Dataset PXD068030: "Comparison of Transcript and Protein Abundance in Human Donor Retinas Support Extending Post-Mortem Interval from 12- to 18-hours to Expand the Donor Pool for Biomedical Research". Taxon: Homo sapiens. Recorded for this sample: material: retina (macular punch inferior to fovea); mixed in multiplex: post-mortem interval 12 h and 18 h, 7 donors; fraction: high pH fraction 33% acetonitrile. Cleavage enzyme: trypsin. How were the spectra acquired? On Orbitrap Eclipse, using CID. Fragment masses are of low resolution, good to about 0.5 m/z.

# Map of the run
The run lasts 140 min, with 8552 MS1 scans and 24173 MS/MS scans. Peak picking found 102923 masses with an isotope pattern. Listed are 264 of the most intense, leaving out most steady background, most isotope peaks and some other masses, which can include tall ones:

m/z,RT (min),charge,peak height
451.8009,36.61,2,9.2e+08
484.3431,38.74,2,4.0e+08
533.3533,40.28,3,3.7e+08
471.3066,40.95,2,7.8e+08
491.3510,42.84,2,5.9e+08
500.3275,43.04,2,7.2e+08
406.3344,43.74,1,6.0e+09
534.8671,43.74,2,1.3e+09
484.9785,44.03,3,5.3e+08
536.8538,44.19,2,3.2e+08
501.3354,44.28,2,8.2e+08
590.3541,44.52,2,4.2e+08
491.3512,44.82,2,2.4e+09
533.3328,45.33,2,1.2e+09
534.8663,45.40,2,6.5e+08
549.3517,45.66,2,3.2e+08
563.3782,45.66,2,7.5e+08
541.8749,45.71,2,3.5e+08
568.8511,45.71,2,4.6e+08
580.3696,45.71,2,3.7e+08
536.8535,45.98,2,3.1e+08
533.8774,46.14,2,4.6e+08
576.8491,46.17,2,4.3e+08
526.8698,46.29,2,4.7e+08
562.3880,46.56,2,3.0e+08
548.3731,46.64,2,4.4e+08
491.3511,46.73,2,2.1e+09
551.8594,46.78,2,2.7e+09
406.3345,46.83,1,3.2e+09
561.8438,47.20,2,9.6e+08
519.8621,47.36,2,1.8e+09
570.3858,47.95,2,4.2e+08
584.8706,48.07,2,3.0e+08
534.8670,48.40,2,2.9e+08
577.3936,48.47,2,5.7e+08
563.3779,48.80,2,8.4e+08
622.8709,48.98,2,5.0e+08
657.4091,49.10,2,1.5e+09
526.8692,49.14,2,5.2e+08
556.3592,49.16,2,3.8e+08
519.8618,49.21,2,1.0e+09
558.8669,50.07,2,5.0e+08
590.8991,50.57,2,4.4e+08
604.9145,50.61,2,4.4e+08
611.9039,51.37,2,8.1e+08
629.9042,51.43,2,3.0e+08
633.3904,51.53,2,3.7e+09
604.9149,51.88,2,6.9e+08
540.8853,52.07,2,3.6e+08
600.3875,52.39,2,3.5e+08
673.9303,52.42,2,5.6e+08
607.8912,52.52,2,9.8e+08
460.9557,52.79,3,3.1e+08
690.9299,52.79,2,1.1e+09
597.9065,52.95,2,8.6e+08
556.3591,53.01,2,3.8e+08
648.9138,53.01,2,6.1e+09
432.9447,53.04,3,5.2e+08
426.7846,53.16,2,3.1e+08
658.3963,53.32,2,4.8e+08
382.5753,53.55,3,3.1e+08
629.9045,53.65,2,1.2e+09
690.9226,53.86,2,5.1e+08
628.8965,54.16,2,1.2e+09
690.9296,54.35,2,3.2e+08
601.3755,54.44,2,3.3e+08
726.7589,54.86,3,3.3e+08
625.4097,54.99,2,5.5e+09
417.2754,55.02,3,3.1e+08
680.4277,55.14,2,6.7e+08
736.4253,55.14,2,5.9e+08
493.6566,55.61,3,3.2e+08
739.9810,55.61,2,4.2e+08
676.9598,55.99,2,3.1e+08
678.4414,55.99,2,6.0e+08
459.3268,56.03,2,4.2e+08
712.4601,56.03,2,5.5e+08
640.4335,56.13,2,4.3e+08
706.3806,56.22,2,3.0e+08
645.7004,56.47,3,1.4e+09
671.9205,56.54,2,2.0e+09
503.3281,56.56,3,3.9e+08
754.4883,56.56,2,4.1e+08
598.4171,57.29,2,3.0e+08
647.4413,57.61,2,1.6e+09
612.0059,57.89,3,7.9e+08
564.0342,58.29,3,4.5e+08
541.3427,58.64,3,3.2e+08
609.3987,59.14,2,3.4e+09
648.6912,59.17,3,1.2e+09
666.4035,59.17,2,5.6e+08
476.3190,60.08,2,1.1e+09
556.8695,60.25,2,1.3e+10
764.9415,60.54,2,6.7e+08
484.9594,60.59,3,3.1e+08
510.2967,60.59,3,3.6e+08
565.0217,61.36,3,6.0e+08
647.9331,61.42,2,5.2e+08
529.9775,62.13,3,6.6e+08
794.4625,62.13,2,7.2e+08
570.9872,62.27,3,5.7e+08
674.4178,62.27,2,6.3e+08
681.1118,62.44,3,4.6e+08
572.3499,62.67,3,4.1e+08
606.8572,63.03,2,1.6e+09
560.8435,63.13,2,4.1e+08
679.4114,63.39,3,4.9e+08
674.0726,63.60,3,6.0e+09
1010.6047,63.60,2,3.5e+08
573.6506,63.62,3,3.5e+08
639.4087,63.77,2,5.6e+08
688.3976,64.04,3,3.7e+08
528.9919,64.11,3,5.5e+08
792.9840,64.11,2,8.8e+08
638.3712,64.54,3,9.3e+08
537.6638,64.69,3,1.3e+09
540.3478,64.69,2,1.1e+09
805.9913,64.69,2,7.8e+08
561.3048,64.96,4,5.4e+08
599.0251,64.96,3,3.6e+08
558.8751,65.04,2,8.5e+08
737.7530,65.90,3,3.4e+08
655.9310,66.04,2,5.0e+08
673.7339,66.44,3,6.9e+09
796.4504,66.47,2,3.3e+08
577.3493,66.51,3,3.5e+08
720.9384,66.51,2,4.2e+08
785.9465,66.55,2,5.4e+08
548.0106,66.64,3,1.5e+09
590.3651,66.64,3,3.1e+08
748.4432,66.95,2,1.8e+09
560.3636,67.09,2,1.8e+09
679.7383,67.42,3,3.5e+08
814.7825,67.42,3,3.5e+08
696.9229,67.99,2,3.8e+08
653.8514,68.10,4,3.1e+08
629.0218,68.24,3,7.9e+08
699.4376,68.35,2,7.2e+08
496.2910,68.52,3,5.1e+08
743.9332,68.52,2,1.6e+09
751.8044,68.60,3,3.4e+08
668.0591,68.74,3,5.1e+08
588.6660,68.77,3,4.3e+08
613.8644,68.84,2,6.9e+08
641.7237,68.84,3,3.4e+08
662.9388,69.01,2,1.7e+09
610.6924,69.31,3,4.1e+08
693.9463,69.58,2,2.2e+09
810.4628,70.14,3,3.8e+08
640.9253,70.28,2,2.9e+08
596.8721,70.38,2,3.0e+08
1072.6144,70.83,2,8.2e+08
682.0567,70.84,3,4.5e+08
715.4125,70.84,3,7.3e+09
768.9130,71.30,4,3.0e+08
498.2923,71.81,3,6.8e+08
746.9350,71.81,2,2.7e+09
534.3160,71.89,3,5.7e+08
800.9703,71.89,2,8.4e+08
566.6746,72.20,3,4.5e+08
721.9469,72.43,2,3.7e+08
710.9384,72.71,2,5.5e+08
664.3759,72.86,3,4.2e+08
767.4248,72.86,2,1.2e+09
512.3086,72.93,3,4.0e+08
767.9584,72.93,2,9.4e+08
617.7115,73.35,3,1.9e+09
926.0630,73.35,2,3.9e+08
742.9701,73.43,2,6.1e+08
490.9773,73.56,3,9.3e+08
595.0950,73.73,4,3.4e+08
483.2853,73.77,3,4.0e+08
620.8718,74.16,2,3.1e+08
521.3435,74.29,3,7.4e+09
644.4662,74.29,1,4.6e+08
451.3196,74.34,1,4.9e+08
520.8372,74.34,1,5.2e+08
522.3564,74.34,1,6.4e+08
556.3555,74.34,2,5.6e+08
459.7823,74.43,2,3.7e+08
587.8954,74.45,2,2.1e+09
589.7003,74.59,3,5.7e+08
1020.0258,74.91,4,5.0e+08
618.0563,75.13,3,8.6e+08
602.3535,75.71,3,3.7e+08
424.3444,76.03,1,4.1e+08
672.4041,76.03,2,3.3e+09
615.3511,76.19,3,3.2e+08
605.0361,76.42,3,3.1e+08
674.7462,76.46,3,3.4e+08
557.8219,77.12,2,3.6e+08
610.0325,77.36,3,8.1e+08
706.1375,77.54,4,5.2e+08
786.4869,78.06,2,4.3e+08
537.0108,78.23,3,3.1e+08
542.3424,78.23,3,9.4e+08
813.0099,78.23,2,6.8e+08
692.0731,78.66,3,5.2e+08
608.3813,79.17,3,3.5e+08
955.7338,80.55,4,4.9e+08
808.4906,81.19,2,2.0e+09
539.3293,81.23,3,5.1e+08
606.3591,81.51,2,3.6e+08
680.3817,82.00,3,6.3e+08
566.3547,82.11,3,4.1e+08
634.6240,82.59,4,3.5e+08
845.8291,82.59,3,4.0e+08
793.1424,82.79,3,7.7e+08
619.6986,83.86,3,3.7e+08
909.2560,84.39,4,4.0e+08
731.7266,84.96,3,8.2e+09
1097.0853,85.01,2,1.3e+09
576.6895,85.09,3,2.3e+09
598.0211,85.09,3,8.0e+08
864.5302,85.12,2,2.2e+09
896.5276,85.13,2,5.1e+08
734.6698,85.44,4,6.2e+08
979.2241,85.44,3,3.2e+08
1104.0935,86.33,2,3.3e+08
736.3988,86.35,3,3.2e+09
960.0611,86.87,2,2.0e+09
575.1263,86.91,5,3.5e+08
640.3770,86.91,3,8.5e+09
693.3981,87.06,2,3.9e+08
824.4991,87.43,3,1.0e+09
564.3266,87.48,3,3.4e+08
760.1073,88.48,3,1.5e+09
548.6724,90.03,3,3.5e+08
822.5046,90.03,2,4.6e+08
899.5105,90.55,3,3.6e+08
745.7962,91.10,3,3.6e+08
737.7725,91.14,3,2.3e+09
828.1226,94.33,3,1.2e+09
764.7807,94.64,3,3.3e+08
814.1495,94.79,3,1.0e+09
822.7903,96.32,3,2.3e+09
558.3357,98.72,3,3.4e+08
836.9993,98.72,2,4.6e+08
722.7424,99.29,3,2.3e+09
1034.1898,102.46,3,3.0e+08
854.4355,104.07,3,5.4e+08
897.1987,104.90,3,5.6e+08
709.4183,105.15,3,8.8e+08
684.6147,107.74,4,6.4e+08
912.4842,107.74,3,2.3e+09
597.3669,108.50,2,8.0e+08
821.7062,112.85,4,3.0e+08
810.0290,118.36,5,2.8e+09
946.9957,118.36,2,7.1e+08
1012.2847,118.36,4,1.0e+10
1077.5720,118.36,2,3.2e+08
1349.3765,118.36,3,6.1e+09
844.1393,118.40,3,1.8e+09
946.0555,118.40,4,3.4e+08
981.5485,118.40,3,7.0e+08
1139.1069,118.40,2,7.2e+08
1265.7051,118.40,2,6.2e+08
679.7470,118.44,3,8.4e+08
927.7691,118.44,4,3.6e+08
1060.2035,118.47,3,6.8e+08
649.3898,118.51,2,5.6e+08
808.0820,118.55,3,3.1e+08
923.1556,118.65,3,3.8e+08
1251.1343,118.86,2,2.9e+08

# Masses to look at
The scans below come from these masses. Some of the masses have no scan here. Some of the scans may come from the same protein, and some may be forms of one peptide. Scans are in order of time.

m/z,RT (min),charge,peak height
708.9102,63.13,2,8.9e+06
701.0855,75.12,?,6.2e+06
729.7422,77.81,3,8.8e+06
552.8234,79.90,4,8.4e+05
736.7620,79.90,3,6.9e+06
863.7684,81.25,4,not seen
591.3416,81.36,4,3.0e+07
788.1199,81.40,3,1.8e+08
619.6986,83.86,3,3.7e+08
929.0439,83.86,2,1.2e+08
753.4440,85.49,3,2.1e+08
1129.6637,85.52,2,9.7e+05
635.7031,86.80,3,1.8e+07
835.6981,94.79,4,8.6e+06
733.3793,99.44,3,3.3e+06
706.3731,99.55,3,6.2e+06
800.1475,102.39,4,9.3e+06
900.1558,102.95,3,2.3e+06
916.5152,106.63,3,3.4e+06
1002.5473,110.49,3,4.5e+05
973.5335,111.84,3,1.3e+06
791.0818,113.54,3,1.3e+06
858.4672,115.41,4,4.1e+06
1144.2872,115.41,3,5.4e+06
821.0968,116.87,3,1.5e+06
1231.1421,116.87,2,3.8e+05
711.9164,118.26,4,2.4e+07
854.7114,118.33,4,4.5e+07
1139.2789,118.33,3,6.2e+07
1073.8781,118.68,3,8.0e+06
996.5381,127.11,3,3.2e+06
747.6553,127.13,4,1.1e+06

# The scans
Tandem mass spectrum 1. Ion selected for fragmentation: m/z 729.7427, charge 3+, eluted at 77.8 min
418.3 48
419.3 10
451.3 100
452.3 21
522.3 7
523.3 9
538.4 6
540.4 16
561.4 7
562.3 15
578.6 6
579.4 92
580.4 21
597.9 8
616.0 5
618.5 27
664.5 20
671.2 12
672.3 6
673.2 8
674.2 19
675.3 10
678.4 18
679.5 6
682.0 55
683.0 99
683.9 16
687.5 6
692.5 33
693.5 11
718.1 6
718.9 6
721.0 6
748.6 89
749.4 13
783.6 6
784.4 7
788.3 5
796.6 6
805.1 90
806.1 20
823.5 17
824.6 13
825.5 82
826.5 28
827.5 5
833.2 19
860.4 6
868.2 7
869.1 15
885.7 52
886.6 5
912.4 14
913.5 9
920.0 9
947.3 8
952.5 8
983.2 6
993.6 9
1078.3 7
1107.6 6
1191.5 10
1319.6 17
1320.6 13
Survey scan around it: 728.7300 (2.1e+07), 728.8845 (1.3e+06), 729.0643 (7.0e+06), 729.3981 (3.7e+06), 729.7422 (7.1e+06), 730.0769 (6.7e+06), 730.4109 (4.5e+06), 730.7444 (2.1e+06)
Suggested sequence: [TMTpro]-IPYFPANQEMLQK[TMTpro] (almost certain, 99%)
Source protein: Adenylosuccinate synthetase isozyme 1 (ADSS1, Q8N142)
Assignments: 418.3 [b1], 419.3 [b1 13C], 451.3 [y1], 452.3 [y1 13C], 561.4 [y2-H2O], 562.3 [y2-NH3], 579.4 [y2], 580.4 [y2 13C], 597.9 [y7++], 618.5 [b8++], 678.4 [b3], 679.5 [b3 13C], 682.0 [y9++], 683.0 [b9++], 692.5 [y3], 693.5 [y3 13C], 748.6 [b10++], 805.1 [b11++], 823.5 [y4], 825.5 [b4], 826.5 [b4 13C], 869.1 [b12++], 885.7 [y12++], 952.5 [y5], 993.6 [b6], 1107.6 [b7]

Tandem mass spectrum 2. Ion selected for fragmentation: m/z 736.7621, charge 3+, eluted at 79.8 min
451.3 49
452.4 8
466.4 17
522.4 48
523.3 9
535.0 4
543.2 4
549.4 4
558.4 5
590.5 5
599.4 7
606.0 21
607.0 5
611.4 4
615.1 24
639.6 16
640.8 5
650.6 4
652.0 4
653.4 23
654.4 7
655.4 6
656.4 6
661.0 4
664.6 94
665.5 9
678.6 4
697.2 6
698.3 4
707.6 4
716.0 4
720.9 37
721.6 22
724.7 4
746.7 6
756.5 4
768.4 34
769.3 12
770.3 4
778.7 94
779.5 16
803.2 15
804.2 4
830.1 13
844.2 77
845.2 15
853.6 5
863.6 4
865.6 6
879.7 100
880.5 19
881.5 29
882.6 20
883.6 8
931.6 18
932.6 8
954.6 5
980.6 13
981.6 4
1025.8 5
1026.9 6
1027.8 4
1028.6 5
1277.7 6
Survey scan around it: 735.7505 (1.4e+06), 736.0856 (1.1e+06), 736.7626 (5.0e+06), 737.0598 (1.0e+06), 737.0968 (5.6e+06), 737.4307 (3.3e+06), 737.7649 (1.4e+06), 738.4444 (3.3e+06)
Suggested sequence: [TMTpro]-THLFQPSLVLDMAK[TMTpro] (almost certain, 99%)
Source protein: Retinol-binding protein 3 (RBP3, P10745)
Assignments: 451.3 [y1], 452.4 [y1 13C], 466.4 [b5++], 522.4 [y2], 523.3 [y2 13C], 558.4 [b7++], 606.0 [b8-H2O++], 615.1 [b8++], 639.6 [y9++], 653.4 [y3], 654.4 [y3 13C], 664.6 [b9++], 720.9 [b10++], 768.4 [y4], 769.3 [y4 13C], 778.7 [b11++], 844.2 [b12++], 879.7 [b13++], 881.5 [y5], 882.6 [y5 13C], 931.6 [b5], 932.6 [b5 13C], 980.6 [y6], 981.6 [y6 13C], 1028.6 [b6], 1277.7 [y9]

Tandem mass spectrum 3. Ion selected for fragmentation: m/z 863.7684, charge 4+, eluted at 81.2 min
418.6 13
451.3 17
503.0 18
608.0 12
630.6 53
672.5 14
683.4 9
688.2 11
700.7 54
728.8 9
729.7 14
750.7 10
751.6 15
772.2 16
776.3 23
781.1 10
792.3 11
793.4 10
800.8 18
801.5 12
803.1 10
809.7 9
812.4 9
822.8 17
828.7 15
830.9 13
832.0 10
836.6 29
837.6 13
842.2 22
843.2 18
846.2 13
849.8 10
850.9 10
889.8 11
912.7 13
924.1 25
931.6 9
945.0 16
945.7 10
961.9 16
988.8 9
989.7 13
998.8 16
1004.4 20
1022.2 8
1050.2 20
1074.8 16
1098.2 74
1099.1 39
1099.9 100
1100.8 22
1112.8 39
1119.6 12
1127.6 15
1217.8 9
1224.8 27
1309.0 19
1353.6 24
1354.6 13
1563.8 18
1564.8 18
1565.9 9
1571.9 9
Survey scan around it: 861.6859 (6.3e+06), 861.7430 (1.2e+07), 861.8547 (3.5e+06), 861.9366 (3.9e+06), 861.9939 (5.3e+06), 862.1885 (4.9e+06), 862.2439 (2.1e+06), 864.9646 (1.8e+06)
Suggested sequence: [TMTpro]-VK[TMTpro]PAPLEIK[TMTpro]PLPEWEELQAPVR (almost certain, 99%)
Source protein: GRB2-associated-binding protein 1 (GAB1, Q13480)
Assignments: 503.0 [b4++], 608.0 [b6++], 672.5 [b7++], 683.4 [y6], 700.7 [b11+++], 812.4 [y7], 836.6 [b2], 837.6 [b2 13C], 924.1 [b16+++], 945.0 [b9++], 998.8 [y14++], 1050.2 [b11++], 1098.2 [b12++], 1119.6 [y16++], 1127.6 [y9], 1224.8 [y18++], 1309.0 [y20++], 1353.6 [y11], 1354.6 [y11 13C], 1563.8 [y13], 1564.8 [y13 13C]

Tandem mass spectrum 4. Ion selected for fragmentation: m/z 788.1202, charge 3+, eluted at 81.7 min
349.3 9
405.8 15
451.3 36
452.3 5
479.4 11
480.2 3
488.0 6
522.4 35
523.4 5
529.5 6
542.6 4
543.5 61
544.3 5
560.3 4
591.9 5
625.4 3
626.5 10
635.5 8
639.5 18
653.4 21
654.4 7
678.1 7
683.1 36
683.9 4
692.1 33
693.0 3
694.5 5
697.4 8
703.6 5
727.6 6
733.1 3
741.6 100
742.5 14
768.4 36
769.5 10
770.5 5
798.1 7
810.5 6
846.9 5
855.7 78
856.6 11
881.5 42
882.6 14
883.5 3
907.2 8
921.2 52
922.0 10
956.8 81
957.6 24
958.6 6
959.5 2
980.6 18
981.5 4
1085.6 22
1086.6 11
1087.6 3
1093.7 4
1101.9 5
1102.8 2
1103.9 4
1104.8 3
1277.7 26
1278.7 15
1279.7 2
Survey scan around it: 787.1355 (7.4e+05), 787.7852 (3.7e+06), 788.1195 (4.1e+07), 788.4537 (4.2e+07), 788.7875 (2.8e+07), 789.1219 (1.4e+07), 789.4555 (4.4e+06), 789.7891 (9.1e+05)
Compared with scan 2, the neutral mass is about 154.07 Da heavier. Recurring here: that scan's y1, y2, y3, y4, y5, y6, y9 and y9++. Shifted by that mass, divided by the ion's charge: that scan's b5 to 1085.6 (b7 here), b5++ to 543.5 (b7++ here), b8++ to 692.1 (b10++ here), b9++ to 741.6 (b11++ here), b10++ to 798.1 (b12++ here).
Suggested sequence: [TMTpro]-GPTHLFQPSLVLDMAK[TMTpro] (almost certain, 99%)
Source protein: Retinol-binding protein 3 (RBP3, P10745)
Assignments: 349.3 [b4++], 405.8 [b5++], 451.3 [y1], 452.3 [y1 13C], 479.4 [b6++], 522.4 [y2], 523.4 [y2 13C], 543.5 [b7++], 560.3 [b3], 591.9 [b8++], 626.5 [b9-H2O++], 639.5 [y9++], 653.4 [y3], 654.4 [y3 13C], 683.1 [b10-H2O++], 692.1 [b10++], 694.5 [y10-H2O++], 697.4 [b4], 703.6 [y10++], 741.6 [b11++], 768.4 [y4], 769.5 [y4 13C], 798.1 [b12++], 810.5 [b5], 855.7 [b13++], 881.5 [y5], 882.6 [y5 13C], 921.2 [b14++], 956.8 [b15++], 980.6 [y6], 981.5 [y6 13C], 1085.6 [b7], 1086.6 [b7 13C], 1093.7 [y7], 1277.7 [y9], 1278.7 [y9 13C]

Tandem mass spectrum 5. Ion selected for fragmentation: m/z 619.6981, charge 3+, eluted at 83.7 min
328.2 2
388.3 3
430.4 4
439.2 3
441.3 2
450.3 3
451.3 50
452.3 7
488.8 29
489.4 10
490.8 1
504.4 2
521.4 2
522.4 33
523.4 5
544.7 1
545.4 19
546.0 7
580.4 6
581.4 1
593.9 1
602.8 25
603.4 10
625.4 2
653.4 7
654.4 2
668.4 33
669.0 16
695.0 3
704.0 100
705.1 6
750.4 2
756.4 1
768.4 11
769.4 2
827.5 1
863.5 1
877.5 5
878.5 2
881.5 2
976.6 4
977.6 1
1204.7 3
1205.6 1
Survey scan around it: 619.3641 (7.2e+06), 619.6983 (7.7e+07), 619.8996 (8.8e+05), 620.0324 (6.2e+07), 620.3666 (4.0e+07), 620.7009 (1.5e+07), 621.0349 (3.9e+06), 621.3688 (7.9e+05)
Relative to scan 2, this peptide measures about 351.19 Da lighter. Shared peaks include scan 2's y1, y2, y3, y4 and y5. Shifted by that mass, divided by the ion's charge: scan 2's b5 to 580.4 (b2 here), b8++ to 439.2 (b5++ here), b9++ to 488.8 (b6++ here), b10++ to 545.4 (b7++ here), b11++ to 602.8 (b8++ here).
Suggested sequence: [TMTpro]-FQPSLVLDMAK[TMTpro] (almost certain, 99%)
Source protein: Retinol-binding protein 3 (RBP3, P10745)
Assignments: 430.4 [b5-H2O++], 439.2 [b5++], 441.3 [y5++], 451.3 [y1], 452.3 [b1], 488.8 [b6++], 522.4 [y2], 523.4 [y2 13C], 545.4 [b7++], 580.4 [b2], 581.4 [b2 13C], 602.8 [b8++], 653.4 [y3], 654.4 [y3 13C], 668.4 [b9++], 704.0 [b10++], 768.4 [y4], 769.4 [y4 13C], 877.5 [b5], 878.5 [b5 13C], 881.5 [y5], 976.6 [b6], 977.6 [b6 13C], 1204.7 [b8], 1205.6 [b8 13C]

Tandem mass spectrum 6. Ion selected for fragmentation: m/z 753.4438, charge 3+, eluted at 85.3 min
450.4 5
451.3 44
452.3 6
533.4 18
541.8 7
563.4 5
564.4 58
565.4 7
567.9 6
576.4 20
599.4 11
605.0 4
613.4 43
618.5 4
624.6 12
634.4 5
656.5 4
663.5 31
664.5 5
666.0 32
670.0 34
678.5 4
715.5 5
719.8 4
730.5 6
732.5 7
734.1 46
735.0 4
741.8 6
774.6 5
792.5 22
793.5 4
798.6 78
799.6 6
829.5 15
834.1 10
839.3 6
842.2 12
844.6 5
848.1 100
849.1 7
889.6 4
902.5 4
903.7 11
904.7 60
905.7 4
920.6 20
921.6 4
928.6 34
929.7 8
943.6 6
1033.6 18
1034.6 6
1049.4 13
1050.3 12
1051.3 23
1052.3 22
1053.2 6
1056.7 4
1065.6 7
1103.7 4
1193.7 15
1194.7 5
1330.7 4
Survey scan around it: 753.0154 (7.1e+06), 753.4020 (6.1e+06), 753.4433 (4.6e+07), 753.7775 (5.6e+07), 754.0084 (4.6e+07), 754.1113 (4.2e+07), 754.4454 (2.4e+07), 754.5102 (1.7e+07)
Suggested sequence: [TMTpro]-SALPGVVHC[Carbamidomethyl]LQEVLK[TMTpro] (almost certain, 99%)
Source protein: Retinol-binding protein 3 (RBP3, P10745)
Assignments: 451.3 [y1], 452.3 [y1 13C], 533.4 [b8++], 564.4 [y2], 565.4 [y2 13C], 576.4 [b3], 599.4 [y13+++], 613.4 [b9++], 663.5 [y3], 664.5 [y3 13C], 666.0 [y8++], 670.0 [b10++], 715.5 [y9++], 730.5 [b5], 734.1 [b11++], 774.6 [y4-H2O], 792.5 [y4], 798.6 [b12++], 829.5 [b6], 842.2 [y12++], 848.1 [b13++], 902.5 [y5-H2O], 904.7 [b14++], 920.6 [y5], 921.6 [y5 13C], 928.6 [b7], 929.7 [b7 13C], 1033.6 [y6], 1034.6 [y6 13C], 1065.6 [b8], 1193.7 [y7], 1194.7 [y7 13C], 1330.7 [y8]

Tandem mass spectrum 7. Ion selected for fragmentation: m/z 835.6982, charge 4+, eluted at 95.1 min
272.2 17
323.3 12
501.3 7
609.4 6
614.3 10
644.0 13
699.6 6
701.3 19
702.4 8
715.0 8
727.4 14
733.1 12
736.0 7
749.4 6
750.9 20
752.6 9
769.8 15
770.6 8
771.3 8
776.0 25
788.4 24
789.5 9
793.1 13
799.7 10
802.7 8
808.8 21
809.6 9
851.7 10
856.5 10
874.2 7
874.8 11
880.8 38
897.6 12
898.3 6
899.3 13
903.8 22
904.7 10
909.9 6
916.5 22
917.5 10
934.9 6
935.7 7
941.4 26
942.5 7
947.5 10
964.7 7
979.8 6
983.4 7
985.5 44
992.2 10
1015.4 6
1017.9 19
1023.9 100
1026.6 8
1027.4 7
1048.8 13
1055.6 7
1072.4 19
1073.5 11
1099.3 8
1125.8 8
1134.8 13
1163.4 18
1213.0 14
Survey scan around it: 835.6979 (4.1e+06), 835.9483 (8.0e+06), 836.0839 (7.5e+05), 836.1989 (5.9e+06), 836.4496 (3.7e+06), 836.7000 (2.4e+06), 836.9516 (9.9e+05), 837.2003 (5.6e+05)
Suggested sequence: [TMTpro]-SHEILSISDPQTLASVLTAGVQSSLNDPR (almost certain, 99%)
Source protein: Retinol-binding protein 3 (RBP3, P10745)
Assignments: 272.2 [y2], 614.3 [y5], 644.0 [b9++], 701.3 [y6], 702.4 [y6 13C], 788.4 [y7], 789.5 [y7 13C], 856.5 [a5], 899.3 [b14++ or y8-NH3], 916.5 [y8], 917.5 [y8 13C], 992.2 [b16++], 1015.4 [y9], 1048.8 [b17++], 1055.6 [y10-NH3], 1072.4 [y10], 1073.5 [y10 13C], 1099.3 [b18++], 1134.8 [b19++], 1163.4 [b20++], 1213.0 [b21++]

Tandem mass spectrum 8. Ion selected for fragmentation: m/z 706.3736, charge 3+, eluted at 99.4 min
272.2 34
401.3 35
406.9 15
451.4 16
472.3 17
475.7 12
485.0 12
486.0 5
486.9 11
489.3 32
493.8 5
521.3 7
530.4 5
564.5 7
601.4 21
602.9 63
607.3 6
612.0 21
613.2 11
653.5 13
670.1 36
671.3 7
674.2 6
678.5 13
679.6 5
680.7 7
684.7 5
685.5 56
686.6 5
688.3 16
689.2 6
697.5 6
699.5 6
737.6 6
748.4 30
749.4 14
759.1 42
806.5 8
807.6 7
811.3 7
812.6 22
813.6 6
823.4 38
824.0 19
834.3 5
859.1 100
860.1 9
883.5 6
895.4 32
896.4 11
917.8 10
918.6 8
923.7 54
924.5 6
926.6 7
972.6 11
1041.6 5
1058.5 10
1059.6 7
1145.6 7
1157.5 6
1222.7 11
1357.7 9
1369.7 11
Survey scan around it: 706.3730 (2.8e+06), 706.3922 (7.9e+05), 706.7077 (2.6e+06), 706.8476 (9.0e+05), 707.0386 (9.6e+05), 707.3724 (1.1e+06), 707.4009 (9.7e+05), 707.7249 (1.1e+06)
Suggested sequence: [TMTpro]-AIPLLC[Carbamidomethyl]SYFFEAEPR (almost certain, 99%)
Source protein: Retinol-binding protein 3 (RBP3, P10745)
Assignments: 272.2 [y2], 401.3 [y3], 406.9 [b5++], 472.3 [y4], 486.9 [b6++], 489.3 [b2], 530.4 [b7++], 564.5 [y9-H2O++], 601.4 [y5], 602.9 [b8-H2O++], 612.0 [b8++], 653.5 [y10++], 685.5 [b9++], 699.5 [b4], 748.4 [y6], 749.4 [y6 13C], 759.1 [b10++], 812.6 [b5], 813.6 [b5 13C], 823.4 [b11++], 859.1 [b12++], 895.4 [y7], 896.4 [y7 13C], 923.7 [b13++], 972.6 [b6], 1058.5 [y8], 1145.6 [y9], 1222.7 [b8], 1369.7 [b9]

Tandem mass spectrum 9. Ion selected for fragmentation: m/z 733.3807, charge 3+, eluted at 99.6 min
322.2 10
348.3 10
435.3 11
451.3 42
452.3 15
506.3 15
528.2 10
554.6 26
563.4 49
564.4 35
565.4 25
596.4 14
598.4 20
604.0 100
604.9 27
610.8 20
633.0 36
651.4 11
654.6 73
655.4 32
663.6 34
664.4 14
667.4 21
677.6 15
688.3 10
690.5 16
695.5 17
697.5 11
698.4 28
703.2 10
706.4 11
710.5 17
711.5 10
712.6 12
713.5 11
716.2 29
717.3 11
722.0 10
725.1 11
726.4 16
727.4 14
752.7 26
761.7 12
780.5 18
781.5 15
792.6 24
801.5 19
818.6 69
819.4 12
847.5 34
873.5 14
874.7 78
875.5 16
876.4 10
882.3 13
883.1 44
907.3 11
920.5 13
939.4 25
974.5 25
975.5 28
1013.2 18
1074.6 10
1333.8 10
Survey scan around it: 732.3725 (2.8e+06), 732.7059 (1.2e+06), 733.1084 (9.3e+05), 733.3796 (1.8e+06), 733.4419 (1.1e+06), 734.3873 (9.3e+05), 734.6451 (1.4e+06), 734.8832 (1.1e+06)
Suggested sequence: [TMTpro]-TVDC[Carbamidomethyl]PFTVTFYGALFR (highly likely, 90%)
Source protein: Dual specificity mitogen-activated protein kinase kinase 6 (MAP2K6, P52564)
Assignments: 322.2 [y2], 435.3 [y3], 506.3 [y4], 563.4 [y5], 604.0 [b8-H2O++], 654.6 [b9-H2O++], 663.6 [b9++], 726.4 [y6], 780.5 [b4], 818.6 [b11++], 873.5 [y7], 882.3 [b13++], 939.4 [b14++], 974.5 [y8]

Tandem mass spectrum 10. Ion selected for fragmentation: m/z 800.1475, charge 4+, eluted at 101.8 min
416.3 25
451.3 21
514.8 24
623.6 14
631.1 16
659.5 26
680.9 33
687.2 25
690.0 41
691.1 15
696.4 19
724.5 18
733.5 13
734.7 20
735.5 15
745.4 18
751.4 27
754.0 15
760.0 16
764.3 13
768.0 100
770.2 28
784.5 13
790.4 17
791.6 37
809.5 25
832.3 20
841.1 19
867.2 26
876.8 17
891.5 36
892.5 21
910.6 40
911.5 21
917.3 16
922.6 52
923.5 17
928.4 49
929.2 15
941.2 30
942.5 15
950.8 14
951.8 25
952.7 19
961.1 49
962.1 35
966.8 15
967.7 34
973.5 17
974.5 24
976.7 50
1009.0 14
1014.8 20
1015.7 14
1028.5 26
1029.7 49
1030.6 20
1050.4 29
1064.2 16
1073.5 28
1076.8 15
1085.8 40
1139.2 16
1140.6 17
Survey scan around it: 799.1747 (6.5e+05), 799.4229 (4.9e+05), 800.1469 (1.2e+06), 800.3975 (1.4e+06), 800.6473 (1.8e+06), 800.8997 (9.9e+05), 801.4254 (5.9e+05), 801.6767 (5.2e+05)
Suggested sequence: [TMTpro]-DLYILMSHTSGSAAEAFAHTMQDLQR (almost certain, 99%)
Source protein: Retinol-binding protein 3 (RBP3, P10745)
Assignments: 416.3 [y3], 514.8 [y8++], 659.5 [y5 or y11++], 690.0 [b9++], 696.4 [b3], 733.5 [b10++], 790.4 [y6], 809.5 [b4], 841.1 [b13++], 867.2 [y16++], 876.8 [b14++], 891.5 [y7], 892.5 [y7 13C], 910.6 [y17++], 922.6 [b5], 923.5 [b5 13C], 928.4 [b23+++], 941.2 [b15++], 961.1 [y18++], 967.7 [b16-H2O++], 976.7 [b16++], 1028.5 [y8], 1029.7 [y19++], 1085.8 [b18++], 1140.6 [b7]

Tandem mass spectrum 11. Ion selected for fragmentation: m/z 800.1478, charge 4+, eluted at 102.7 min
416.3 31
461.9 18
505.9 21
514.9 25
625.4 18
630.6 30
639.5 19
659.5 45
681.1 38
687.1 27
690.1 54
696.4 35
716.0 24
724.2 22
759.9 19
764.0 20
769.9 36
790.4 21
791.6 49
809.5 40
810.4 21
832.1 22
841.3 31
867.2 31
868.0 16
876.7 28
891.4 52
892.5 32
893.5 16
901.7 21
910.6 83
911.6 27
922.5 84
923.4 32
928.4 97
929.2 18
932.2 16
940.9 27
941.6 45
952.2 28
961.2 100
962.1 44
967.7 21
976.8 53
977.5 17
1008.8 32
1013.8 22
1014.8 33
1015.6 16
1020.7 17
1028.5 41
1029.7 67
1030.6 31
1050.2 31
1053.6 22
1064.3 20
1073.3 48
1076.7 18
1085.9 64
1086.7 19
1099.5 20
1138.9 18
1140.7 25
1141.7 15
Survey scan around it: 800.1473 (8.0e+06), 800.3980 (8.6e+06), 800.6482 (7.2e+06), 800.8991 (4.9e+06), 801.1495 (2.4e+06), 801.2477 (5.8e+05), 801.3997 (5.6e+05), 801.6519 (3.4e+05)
Same precursor as scan 10. The peaks in common include scan 10's y6, y7, y8, y8++, y16++, y17++, y18++ and y19++.
Suggested sequence: [TMTpro]-DLYILMSHTSGSAAEAFAHTMQDLQR (almost certain, 99%)
Source protein: Retinol-binding protein 3 (RBP3, P10745)
Assignments: 416.3 [y3], 514.9 [y8++], 639.5 [b8++], 659.5 [y5 or y11++], 690.1 [b9++], 696.4 [b3], 716.0 [y20+++], 769.9 [b19+++], 790.4 [y6], 809.5 [b4], 810.4 [b4 13C], 832.1 [b13-H2O++], 841.3 [b13++], 867.2 [y16++], 876.7 [b14++], 891.4 [y7], 892.5 [y7 13C], 910.6 [y17++], 922.5 [b5], 923.4 [b5 13C], 928.4 [b23+++], 932.2 [b15-H2O++], 940.9 [b15++], 961.2 [y18++], 967.7 [b16-H2O++], 976.8 [b16++], 1020.7 [y19-H2O++], 1028.5 [y8], 1029.7 [y19++], 1050.2 [b17++], 1053.6 [b6], 1073.3 [y20++], 1076.7 [b18-H2O++], 1085.9 [b18++], 1099.5 [y9], 1138.9 [y21++], 1140.7 [b7], 1141.7 [b7 13C]

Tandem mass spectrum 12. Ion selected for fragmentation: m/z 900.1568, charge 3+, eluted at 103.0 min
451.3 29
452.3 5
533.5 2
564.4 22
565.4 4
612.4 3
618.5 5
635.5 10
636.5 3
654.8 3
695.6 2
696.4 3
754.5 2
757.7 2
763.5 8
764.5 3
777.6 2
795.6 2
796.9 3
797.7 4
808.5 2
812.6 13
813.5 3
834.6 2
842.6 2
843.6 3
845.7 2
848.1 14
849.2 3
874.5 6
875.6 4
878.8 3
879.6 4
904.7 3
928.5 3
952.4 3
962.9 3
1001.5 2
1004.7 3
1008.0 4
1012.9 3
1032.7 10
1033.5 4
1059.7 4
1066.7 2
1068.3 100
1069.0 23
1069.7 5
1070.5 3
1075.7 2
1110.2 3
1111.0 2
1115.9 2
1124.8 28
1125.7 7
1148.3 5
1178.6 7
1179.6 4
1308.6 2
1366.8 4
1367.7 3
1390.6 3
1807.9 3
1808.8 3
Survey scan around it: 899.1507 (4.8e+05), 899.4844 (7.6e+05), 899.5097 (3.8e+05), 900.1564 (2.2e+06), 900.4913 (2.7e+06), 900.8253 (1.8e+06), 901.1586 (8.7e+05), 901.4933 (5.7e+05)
Suggested sequence: [TMTpro]-C[Carbamidomethyl]FPENLLGMQEAIQQAIK[TMTpro] (almost certain, 99%)
Source protein: Retinol-binding protein 3 (RBP3, P10745)
Assignments: 451.3 [y1], 452.3 [y1 13C], 564.4 [y2], 565.4 [y2 13C], 612.4 [b2], 635.5 [y3], 636.5 [y3 13C], 763.5 [y4], 764.5 [y4 13C], 812.6 [b11++], 848.1 [b12++], 952.4 [b5], 1004.7 [y6], 1032.7 [b15++], 1068.3 [b16++], 1075.7 [y7], 1124.8 [b17++], 1178.6 [b7], 1179.6 [b7 13C], 1366.8 [b9], 1367.7 [b9 13C], 1807.9 [b13], 1808.8 [b13 13C]

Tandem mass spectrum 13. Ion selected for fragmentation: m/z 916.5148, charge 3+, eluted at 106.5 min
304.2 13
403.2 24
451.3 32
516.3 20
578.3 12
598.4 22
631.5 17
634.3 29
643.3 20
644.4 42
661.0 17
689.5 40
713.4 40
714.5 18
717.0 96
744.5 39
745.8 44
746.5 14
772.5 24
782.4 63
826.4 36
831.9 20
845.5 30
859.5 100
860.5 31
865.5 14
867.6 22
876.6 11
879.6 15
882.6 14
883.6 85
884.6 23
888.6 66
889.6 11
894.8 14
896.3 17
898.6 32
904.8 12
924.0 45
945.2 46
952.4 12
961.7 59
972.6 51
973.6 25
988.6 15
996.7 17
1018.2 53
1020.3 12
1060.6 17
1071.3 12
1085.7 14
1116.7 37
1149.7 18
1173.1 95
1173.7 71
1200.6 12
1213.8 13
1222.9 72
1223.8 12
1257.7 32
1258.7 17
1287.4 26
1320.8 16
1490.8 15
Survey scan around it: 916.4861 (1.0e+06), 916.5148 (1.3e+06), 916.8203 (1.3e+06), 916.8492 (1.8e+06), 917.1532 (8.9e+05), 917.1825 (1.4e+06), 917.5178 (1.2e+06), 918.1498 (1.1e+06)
Suggested sequence: [TMTpro]-VQVLTAGSLM[Oxidation]GLGDIISQQLVER (almost certain, 99%)
Source protein: Mitochondrial inner membrane protein Mpv17 (MPV17, P39210)
Assignments: 304.2 [y2], 403.2 [y3], 516.3 [y4], 631.5 [b3], 644.4 [y5], 661.0 [b10++], 689.5 [b11++], 744.5 [b4], 745.8 [b12++], 772.5 [y6], 831.9 [b14++], 845.5 [b5], 859.5 [y7], 860.5 [y7 13C], 888.6 [b15++], 898.6 [b6-H2O], 945.2 [b16++], 952.4 [y18++], 972.6 [y8], 988.6 [b17++], 1060.6 [b8], 1085.7 [y9], 1116.7 [b19++], 1173.1 [b20++ or y22++], 1173.7 [b9], 1200.6 [y10], 1213.8 [b21-H2O++], 1222.9 [b21++], 1257.7 [y11], 1258.7 [y11 13C], 1287.4 [b22++], 1320.8 [b10], 1490.8 [b12]

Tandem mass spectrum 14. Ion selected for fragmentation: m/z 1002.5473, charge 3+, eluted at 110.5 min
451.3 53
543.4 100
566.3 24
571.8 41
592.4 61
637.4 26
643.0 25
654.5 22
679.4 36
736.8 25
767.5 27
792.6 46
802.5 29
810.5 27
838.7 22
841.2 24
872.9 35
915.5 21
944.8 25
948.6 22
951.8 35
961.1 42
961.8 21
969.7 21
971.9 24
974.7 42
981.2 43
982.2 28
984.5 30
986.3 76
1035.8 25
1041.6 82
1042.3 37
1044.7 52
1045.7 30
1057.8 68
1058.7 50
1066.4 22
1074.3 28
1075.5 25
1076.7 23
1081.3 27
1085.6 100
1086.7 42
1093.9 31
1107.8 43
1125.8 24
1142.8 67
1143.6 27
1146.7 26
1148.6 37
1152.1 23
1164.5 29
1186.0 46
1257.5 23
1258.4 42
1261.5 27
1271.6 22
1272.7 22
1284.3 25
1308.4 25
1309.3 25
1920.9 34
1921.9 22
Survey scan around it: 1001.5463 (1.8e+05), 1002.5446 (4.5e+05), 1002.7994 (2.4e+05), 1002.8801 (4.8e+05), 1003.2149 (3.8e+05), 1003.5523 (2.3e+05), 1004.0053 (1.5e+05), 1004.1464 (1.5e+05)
Suggested sequence: [TMTpro]-SSIPILC[Carbamidomethyl]SYFFDEGPPVLLDK[TMTpro] (almost certain, 99%)
Source protein: Retinol-binding protein 3 (RBP3, P10745)
Assignments: 451.3 [y1], 543.4 [y7++], 566.3 [y2], 571.8 [y8++], 592.4 [b3], 679.4 [y3], 736.8 [b10++], 767.5 [y11++], 792.6 [y4], 802.5 [b5], 810.5 [b11++], 841.2 [y12++], 915.5 [b6], 961.1 [b14++], 1085.6 [y7], 1086.7 [y7 13C], 1107.8 [b17++], 1125.8 [y8-NH3], 1142.8 [y8], 1143.6 [y8 13C], 1164.5 [b18++], 1920.9 [b14], 1921.9 [b14 13C]

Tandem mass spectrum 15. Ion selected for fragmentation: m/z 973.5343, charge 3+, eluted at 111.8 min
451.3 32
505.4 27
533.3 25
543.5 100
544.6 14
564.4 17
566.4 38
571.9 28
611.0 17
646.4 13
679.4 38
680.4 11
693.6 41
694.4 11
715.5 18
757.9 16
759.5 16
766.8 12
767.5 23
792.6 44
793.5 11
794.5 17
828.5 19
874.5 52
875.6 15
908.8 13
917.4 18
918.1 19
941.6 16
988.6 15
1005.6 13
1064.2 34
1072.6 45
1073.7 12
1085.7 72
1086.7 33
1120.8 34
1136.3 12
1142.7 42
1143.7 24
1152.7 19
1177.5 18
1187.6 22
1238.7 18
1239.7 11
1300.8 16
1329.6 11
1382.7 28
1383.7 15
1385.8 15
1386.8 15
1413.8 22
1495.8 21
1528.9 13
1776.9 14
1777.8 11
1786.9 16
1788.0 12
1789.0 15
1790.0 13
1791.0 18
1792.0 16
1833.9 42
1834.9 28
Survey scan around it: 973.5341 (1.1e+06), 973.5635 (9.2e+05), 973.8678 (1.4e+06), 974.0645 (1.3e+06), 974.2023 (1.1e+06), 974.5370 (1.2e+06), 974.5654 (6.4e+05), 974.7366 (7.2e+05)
Against scan 14, this peptide measures about 87.04 Da lighter. Shared peaks include that scan's y2, y3, y4, y7, y7++, y8, y8++ and y11++. Moved by the same mass, divided by the ion's charge: scan 14's b3 to 505.4 (b2 here), b5 to 715.5 (b4 here), b6 to 828.5 (b5 here), b14 to 1833.9 (b13 here), b14++ to 917.4 (b13++ here).
Suggested sequence: [TMTpro]-SIPILC[Carbamidomethyl]SYFFDEGPPVLLDK[TMTpro] (almost certain, 99%)
Source protein: Retinol-binding protein 3 (RBP3, P10745)
Assignments: 451.3 [y1], 505.4 [b2], 543.5 [y7++], 566.4 [y2], 571.9 [y8++], 679.4 [y3], 680.4 [y3 13C], 693.6 [b9++ or y10++], 715.5 [b4], 757.9 [b10-H2O++], 767.5 [y11++], 792.6 [y4], 793.5 [y4 13C], 828.5 [b5], 874.5 [y5-NH3], 875.6 [y5-NH3 13C], 917.4 [b13++], 988.6 [b6 or y6], 1005.6 [b15-H2O++], 1064.2 [b16++], 1085.7 [y7], 1086.7 [y7 13C], 1120.8 [b17++], 1142.7 [y8], 1143.7 [y8 13C], 1177.5 [b18++], 1238.7 [b8], 1239.7 [b8 13C], 1385.8 [b9], 1386.8 [y10], 1776.9 [b12], 1777.8 [b12 13C], 1833.9 [b13], 1834.9 [b13 13C]

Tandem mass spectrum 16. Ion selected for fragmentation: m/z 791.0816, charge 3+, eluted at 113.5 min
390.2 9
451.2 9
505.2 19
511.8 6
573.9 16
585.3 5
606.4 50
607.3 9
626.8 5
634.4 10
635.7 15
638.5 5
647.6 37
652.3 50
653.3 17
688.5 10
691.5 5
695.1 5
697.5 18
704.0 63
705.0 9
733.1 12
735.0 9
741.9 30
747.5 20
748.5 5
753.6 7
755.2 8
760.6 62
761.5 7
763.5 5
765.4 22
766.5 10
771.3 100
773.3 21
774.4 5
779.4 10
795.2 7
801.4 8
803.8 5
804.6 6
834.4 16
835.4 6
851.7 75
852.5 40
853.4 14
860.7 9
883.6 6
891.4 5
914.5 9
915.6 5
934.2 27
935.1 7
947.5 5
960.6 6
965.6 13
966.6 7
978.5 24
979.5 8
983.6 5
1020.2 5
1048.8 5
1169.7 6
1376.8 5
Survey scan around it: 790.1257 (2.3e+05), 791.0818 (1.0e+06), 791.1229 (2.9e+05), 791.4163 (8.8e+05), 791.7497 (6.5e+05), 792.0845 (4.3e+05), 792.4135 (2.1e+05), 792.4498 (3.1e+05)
Suggested sequence: [TMTpro]-DSVPMGSPAFLLSLFDGGTR (almost certain, 99%)
Source protein: Isoform 2 of Bromodomain-containing protein 8 (BRD8, Q9H0E9-2)
Assignments: 390.2 [y4], 505.2 [y5], 573.9 [b9++], 606.4 [b3], 607.3 [b3 13C], 634.4 [y6-H2O], 638.5 [b10-H2O++], 647.6 [b10++], 652.3 [y6], 653.3 [y6 13C], 688.5 [y13-H2O++], 695.1 [b11-H2O++], 697.5 [y13++], 704.0 [b11++], 747.5 [y7-H2O], 748.5 [y7-H2O 13C], 760.6 [b12++], 765.4 [y7], 766.5 [y7 13C], 834.4 [b5], 851.7 [b14-H2O++], 852.5 [y8], 853.4 [y8 13C], 860.7 [b14++], 883.6 [y17++], 891.4 [b6], 934.2 [b15++], 947.5 [y9-H2O], 960.6 [b7-H2O], 965.6 [y9], 966.6 [y9 13C], 978.5 [b7], 979.5 [b7 13C], 1020.2 [b17++], 1376.8 [y13-NH3]

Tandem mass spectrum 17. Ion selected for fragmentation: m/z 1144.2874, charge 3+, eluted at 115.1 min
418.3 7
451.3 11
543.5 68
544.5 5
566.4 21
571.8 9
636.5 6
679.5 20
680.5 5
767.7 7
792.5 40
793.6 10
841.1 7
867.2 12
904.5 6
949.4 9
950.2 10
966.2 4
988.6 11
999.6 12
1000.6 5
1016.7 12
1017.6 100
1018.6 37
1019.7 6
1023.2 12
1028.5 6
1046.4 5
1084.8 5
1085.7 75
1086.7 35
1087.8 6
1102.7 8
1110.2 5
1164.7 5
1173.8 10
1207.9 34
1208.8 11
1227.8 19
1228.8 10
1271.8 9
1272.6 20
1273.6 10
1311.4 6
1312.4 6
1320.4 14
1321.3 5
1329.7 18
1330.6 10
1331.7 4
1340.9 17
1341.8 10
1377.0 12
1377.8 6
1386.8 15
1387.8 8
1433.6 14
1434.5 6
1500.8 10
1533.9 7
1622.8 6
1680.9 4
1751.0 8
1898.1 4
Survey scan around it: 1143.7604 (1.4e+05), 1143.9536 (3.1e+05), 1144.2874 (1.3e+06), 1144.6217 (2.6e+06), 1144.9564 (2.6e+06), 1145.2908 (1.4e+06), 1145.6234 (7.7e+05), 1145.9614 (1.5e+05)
Against scan 14, this peptide measures about 425.22 Da heavier. Shared peaks include scan 14's y2, y3, y4, y7, y7++, y8++, y11++ and y12++. Moved by the same mass, divided by the ion's charge: that scan's b3 to 1017.6 (b8 here), b5 to 1227.8 (b10 here), b6 to 1340.9 (b11 here), b10++ to 949.4 (b15++ here), b11++ to 1023.2 (b16++ here).
Suggested sequence: [TMTpro]-IGGPTSSIPILC[Carbamidomethyl]SYFFDEGPPVLLDK[TMTpro] (almost certain, 99%)
Source protein: Retinol-binding protein 3 (RBP3, P10745)
Assignments: 418.3 [b1], 451.3 [y1], 543.5 [y7++], 566.4 [y2], 571.8 [y8++], 636.5 [y9++], 679.5 [y3], 680.5 [y3 13C], 767.7 [y11++], 792.5 [y4], 793.6 [y4 13C], 841.1 [y12++], 867.2 [b14-H2O++], 904.5 [b7], 949.4 [b15++], 966.2 [y14++], 988.6 [y6], 999.6 [b8-H2O], 1000.6 [b8-H2O 13C], 1017.6 [b8], 1018.6 [b8 13C], 1023.2 [b16++], 1085.7 [y7], 1086.7 [y7 13C], 1102.7 [y16++], 1164.7 [b19-H2O++], 1173.8 [b19++], 1207.9 [y18++], 1227.8 [b10], 1228.8 [b10 13C], 1271.8 [y9], 1311.4 [b22-H2O++], 1320.4 [b22++], 1340.9 [b11], 1341.8 [b11 13C], 1377.0 [b23++], 1386.8 [y10], 1387.8 [y10 13C], 1433.6 [b24++], 1500.8 [b12], 1533.9 [y11], 1680.9 [y12], 1751.0 [b14], 1898.1 [b15]

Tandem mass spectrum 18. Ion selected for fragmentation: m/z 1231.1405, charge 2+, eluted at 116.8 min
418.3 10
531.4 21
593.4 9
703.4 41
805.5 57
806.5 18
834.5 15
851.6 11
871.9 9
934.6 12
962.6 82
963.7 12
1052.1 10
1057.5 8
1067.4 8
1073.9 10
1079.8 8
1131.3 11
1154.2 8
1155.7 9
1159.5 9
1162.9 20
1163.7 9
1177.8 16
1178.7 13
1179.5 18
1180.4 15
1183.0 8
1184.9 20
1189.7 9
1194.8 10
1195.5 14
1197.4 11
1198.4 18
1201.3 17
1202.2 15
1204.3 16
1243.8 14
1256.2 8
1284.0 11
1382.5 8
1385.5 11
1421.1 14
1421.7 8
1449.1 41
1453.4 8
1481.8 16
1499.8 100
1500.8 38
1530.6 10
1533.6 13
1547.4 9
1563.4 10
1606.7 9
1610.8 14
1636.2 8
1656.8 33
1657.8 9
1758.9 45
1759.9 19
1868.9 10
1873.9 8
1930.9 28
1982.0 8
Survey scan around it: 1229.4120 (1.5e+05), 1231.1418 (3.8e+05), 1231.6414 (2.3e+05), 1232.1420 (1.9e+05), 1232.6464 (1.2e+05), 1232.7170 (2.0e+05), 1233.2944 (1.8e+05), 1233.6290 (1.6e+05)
Suggested sequence: [TMTpro]-ILGDMQPGDYFDLVLFGTR (almost certain, 99%)
Source protein: Inter-alpha-trypsin inhibitor heavy chain H1 (ITIH1, P19827)
Assignments: 418.3 [b1], 531.4 [b2], 593.4 [y5], 703.4 [b4], 805.5 [y7], 834.5 [b5], 934.6 [a6], 962.6 [b6], 963.7 [b6 13C], 1481.8 [y13-H2O], 1499.8 [y13], 1500.8 [y13 13C], 1610.8 [y14-NH3], 1656.8 [b12], 1657.8 [b12 13C], 1758.9 [y15], 1759.9 [y15 13C], 1868.9 [b14], 1873.9 [y16], 1930.9 [y17], 1982.0 [b15]

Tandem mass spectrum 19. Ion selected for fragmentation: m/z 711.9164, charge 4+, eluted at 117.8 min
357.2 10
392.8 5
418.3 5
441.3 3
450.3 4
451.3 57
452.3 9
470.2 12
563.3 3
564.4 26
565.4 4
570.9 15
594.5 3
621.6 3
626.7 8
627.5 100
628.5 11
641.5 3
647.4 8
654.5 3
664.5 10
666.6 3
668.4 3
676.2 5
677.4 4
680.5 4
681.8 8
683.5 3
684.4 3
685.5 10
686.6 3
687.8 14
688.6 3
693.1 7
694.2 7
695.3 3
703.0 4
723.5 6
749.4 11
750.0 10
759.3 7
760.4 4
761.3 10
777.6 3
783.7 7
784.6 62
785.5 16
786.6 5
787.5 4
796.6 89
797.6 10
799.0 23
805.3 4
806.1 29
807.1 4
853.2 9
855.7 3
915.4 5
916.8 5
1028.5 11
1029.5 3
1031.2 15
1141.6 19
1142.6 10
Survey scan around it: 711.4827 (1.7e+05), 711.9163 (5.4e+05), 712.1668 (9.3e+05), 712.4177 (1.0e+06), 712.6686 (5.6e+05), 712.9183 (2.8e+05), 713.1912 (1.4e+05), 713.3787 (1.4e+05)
Suggested sequence: [TMTpro]-IPGIVPMQIPSPEVFEELIK[TMTpro] (almost certain, 99%)
Source protein: Retinol-binding protein 3 (RBP3, P10745)
Assignments: 418.3 [b1], 451.3 [y1], 452.3 [y1 13C], 564.4 [y2], 565.4 [y2 13C], 570.9 [b8++], 627.5 [b9++], 685.5 [b4], 686.6 [b4 13C], 784.6 [b5], 785.5 [b5 13C], 796.6 [y11++], 853.2 [y12++], 1031.2 [y15++]

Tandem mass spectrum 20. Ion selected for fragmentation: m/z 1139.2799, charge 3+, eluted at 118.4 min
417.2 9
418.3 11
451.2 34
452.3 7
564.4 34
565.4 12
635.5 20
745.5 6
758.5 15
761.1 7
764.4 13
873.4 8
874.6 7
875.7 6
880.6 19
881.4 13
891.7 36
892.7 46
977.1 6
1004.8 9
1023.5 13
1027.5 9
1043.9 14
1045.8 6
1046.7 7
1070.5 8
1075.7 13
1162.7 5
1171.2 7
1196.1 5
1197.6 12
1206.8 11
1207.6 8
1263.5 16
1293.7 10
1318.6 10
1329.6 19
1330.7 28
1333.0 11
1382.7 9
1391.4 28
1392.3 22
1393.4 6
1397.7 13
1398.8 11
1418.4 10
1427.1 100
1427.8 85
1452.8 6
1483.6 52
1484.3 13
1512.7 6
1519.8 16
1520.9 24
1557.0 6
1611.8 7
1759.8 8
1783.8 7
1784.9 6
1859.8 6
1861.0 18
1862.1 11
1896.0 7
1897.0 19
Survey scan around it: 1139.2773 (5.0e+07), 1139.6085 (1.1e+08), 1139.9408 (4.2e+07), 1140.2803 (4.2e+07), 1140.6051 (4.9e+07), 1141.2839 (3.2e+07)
Relative to scan 12, this peptide measures about 717.37 Da heavier. The peaks in common include that scan's y1, y2, y3, y6 and y7. Shifted by that mass, divided by the ion's charge: that scan's b2 to 1329.6 (b8 here), b7 to 1896.0 (b13 here), b11++ to 1171.2 (b17++ here), b12++ to 1206.8 (b18++ here), b15++ to 1391.4 (b21++ here).
Suggested sequence: [TMTpro]-VLLDNYC[Carbamidomethyl]FPENLLGMQEAIQQAIK[TMTpro] (almost certain, 99%)
Source protein: Retinol-binding protein 3 (RBP3, P10745)
Assignments: 451.2 [y1], 452.3 [y1 13C], 564.4 [y2], 565.4 [y2 13C], 635.5 [y3], 761.1 [y11++], 891.7 [y5], 977.1 [b14++], 1004.8 [y6], 1043.9 [y16++], 1075.7 [y7], 1171.2 [b17++], 1197.6 [y18++ or b18-H2O++], 1206.8 [b18++], 1263.5 [b19++], 1329.6 [b8], 1333.0 [y9], 1391.4 [b21++], 1427.1 [b22++], 1483.6 [b23++], 1520.9 [y11], 1861.0 [y14], 1862.1 [y14 13C], 1896.0 [b13]

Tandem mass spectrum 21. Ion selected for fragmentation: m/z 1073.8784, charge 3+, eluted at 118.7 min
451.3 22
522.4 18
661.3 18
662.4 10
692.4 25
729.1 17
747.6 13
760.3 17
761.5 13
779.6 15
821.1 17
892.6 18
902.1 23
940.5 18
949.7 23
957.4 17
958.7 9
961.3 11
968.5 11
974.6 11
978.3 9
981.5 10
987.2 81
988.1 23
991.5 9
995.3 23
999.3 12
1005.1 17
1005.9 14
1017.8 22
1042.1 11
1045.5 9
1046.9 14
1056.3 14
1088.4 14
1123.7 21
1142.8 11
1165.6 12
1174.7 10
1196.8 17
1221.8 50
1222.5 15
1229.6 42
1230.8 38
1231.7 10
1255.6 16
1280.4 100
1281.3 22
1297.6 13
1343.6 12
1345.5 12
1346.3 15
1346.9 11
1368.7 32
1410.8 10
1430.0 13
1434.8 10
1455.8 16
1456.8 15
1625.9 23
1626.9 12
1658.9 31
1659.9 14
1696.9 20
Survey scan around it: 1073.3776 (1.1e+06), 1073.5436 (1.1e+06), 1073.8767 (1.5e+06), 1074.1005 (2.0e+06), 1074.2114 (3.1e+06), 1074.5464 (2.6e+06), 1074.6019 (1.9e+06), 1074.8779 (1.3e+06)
Suggested sequence: [TMTpro]-TATAAEEFAFLM[Oxidation]QSLGWATLVGEITAGN (more likely than not, 75%); or [TMTpro]-TATAAEEFAFLMQSLGW[Oxidation]ATLVGEITAGN (less likely, 10%)
Source protein: Retinol-binding protein 3 (RBP3, P10745)
Assignments (first sequence): 661.3 [y7], 662.4 [y7 13C], 692.4 [a5 or y14-H2O++], 760.3 [y8], 957.4 [y10-NH3 or b15-H2O++], 974.6 [y10], 995.3 [b16++], 1045.5 [y11], 1088.4 [b17++], 1123.7 [b18++], 1196.8 [b9], 1221.8 [b20-H2O++], 1280.4 [b21++], 1343.6 [b10], 1430.0 [b24++]

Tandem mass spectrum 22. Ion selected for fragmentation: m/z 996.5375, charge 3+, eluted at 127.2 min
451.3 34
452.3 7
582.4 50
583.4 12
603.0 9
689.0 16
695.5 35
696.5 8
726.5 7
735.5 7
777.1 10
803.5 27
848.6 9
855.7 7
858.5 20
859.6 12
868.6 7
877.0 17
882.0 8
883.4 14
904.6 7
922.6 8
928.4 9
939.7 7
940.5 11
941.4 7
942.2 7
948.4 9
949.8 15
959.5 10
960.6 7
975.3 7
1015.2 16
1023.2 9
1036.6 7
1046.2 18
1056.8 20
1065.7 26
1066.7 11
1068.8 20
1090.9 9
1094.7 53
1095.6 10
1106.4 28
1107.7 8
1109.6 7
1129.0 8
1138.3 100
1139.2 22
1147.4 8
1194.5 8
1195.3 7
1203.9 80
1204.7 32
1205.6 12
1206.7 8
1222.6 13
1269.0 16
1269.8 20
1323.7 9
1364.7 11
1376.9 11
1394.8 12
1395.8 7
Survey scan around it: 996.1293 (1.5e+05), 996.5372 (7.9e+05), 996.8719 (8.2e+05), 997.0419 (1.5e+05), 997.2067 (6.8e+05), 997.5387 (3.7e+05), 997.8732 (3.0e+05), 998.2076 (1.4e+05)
Suggested sequence: [TMTpro]-SMVILTSSVTAGTAEEFTYIMK[TMTpro] (almost certain, 99%)
Source protein: Retinol-binding protein 3 (RBP3, P10745)
Assignments: 451.3 [y1], 452.3 [y1 13C], 582.4 [y2], 583.4 [y2 13C], 689.0 [b11-H2O++], 695.5 [y3], 696.5 [y3 13C], 726.5 [b12++], 735.5 [b4], 777.1 [b13++], 803.5 [b14-H2O++], 848.6 [b5], 858.5 [y4], 859.6 [y4 13C], 877.0 [b15++], 883.4 [y13++], 959.5 [y5], 960.6 [y5 13C], 1015.2 [b17++], 1036.6 [b7], 1065.7 [b18++], 1138.3 [b19-H2O++], 1147.4 [b19++], 1203.9 [b20++], 1222.6 [b9], 1269.0 [b21++], 1323.7 [b10], 1364.7 [y8], 1394.8 [b11], 1395.8 [b11 13C]

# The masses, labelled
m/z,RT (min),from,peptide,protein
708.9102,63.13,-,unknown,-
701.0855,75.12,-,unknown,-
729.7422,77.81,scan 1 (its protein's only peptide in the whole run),[TMTpro]-IPYFPANQEMLQK[TMTpro],ADSS1 (rests on one peptide)
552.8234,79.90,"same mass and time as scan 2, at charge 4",[TMTpro]-THLFQPSLVLDMAK[TMTpro],RBP3
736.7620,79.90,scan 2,[TMTpro]-THLFQPSLVLDMAK[TMTpro],RBP3
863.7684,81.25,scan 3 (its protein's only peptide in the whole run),[TMTpro]-VK[TMTpro]PAPLEIK[TMTpro]PLPEWEELQAPVR,GAB1 (rests on one peptide)
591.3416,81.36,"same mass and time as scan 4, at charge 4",[TMTpro]-GPTHLFQPSLVLDMAK[TMTpro],RBP3
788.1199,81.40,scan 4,[TMTpro]-GPTHLFQPSLVLDMAK[TMTpro],RBP3
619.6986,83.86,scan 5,[TMTpro]-FQPSLVLDMAK[TMTpro],RBP3
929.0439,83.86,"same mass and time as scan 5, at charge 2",[TMTpro]-FQPSLVLDMAK[TMTpro],RBP3
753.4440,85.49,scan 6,[TMTpro]-SALPGVVHC[Carbamidomethyl]LQEVLK[TMTpro],RBP3
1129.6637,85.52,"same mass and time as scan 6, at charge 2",[TMTpro]-SALPGVVHC[Carbamidomethyl]LQEVLK[TMTpro],RBP3
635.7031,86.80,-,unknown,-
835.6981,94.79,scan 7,[TMTpro]-SHEILSISDPQTLASVLTAGVQSSLNDPR,RBP3
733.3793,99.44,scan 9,[TMTpro]-TVDC[Carbamidomethyl]PFTVTFYGALFR,MAP2K6
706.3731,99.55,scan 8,[TMTpro]-AIPLLC[Carbamidomethyl]SYFFEAEPR,RBP3
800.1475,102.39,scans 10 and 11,[TMTpro]-DLYILMSHTSGSAAEAFAHTMQDLQR,RBP3
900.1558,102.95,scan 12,[TMTpro]-C[Carbamidomethyl]FPENLLGMQEAIQQAIK[TMTpro],RBP3
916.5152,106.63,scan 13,[TMTpro]-VQVLTAGSLM[Oxidation]GLGDIISQQLVER,MPV17
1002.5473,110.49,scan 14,[TMTpro]-SSIPILC[Carbamidomethyl]SYFFDEGPPVLLDK[TMTpro],RBP3
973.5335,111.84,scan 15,[TMTpro]-SIPILC[Carbamidomethyl]SYFFDEGPPVLLDK[TMTpro],RBP3
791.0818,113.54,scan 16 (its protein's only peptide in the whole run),[TMTpro]-DSVPMGSPAFLLSLFDGGTR,BRD8 (rests on one peptide)
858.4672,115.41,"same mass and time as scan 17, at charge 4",[TMTpro]-IGGPTSSIPILC[Carbamidomethyl]SYFFDEGPPVLLDK[TMTpro],RBP3
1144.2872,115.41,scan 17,[TMTpro]-IGGPTSSIPILC[Carbamidomethyl]SYFFDEGPPVLLDK[TMTpro],RBP3
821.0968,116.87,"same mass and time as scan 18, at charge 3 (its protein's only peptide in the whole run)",[TMTpro]-ILGDMQPGDYFDLVLFGTR,ITIH1 (rests on one peptide)
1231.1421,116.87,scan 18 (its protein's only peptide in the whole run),[TMTpro]-ILGDMQPGDYFDLVLFGTR,ITIH1 (rests on one peptide)
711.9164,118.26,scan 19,[TMTpro]-IPGIVPMQIPSPEVFEELIK[TMTpro],RBP3
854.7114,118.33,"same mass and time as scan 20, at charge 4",[TMTpro]-VLLDNYC[Carbamidomethyl]FPENLLGMQEAIQQAIK[TMTpro],RBP3
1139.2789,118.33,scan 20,[TMTpro]-VLLDNYC[Carbamidomethyl]FPENLLGMQEAIQQAIK[TMTpro],RBP3
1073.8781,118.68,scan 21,[TMTpro]-TATAAEEFAFLM[Oxidation]QSLGWATLVGEITAGN (site uncertain),RBP3
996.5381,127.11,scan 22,[TMTpro]-SMVILTSSVTAGTAEEFTYIMK[TMTpro],RBP3
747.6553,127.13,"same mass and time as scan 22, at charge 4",[TMTpro]-SMVILTSSVTAGTAEEFTYIMK[TMTpro],RBP3

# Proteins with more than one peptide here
- Scans 2, 4, 5, 6, 7, 8, 10, 11, 12, 14, 15, 17, 19, 20, 21 and 22: 15 peptides of Retinol-binding protein 3 (RBP3, P10745). These scans cover residues 18-86, 324-338, 545-572, 792-806, 839-864, 1011-1030, 1085-1110 and 1138-1159 of its 1247 residues.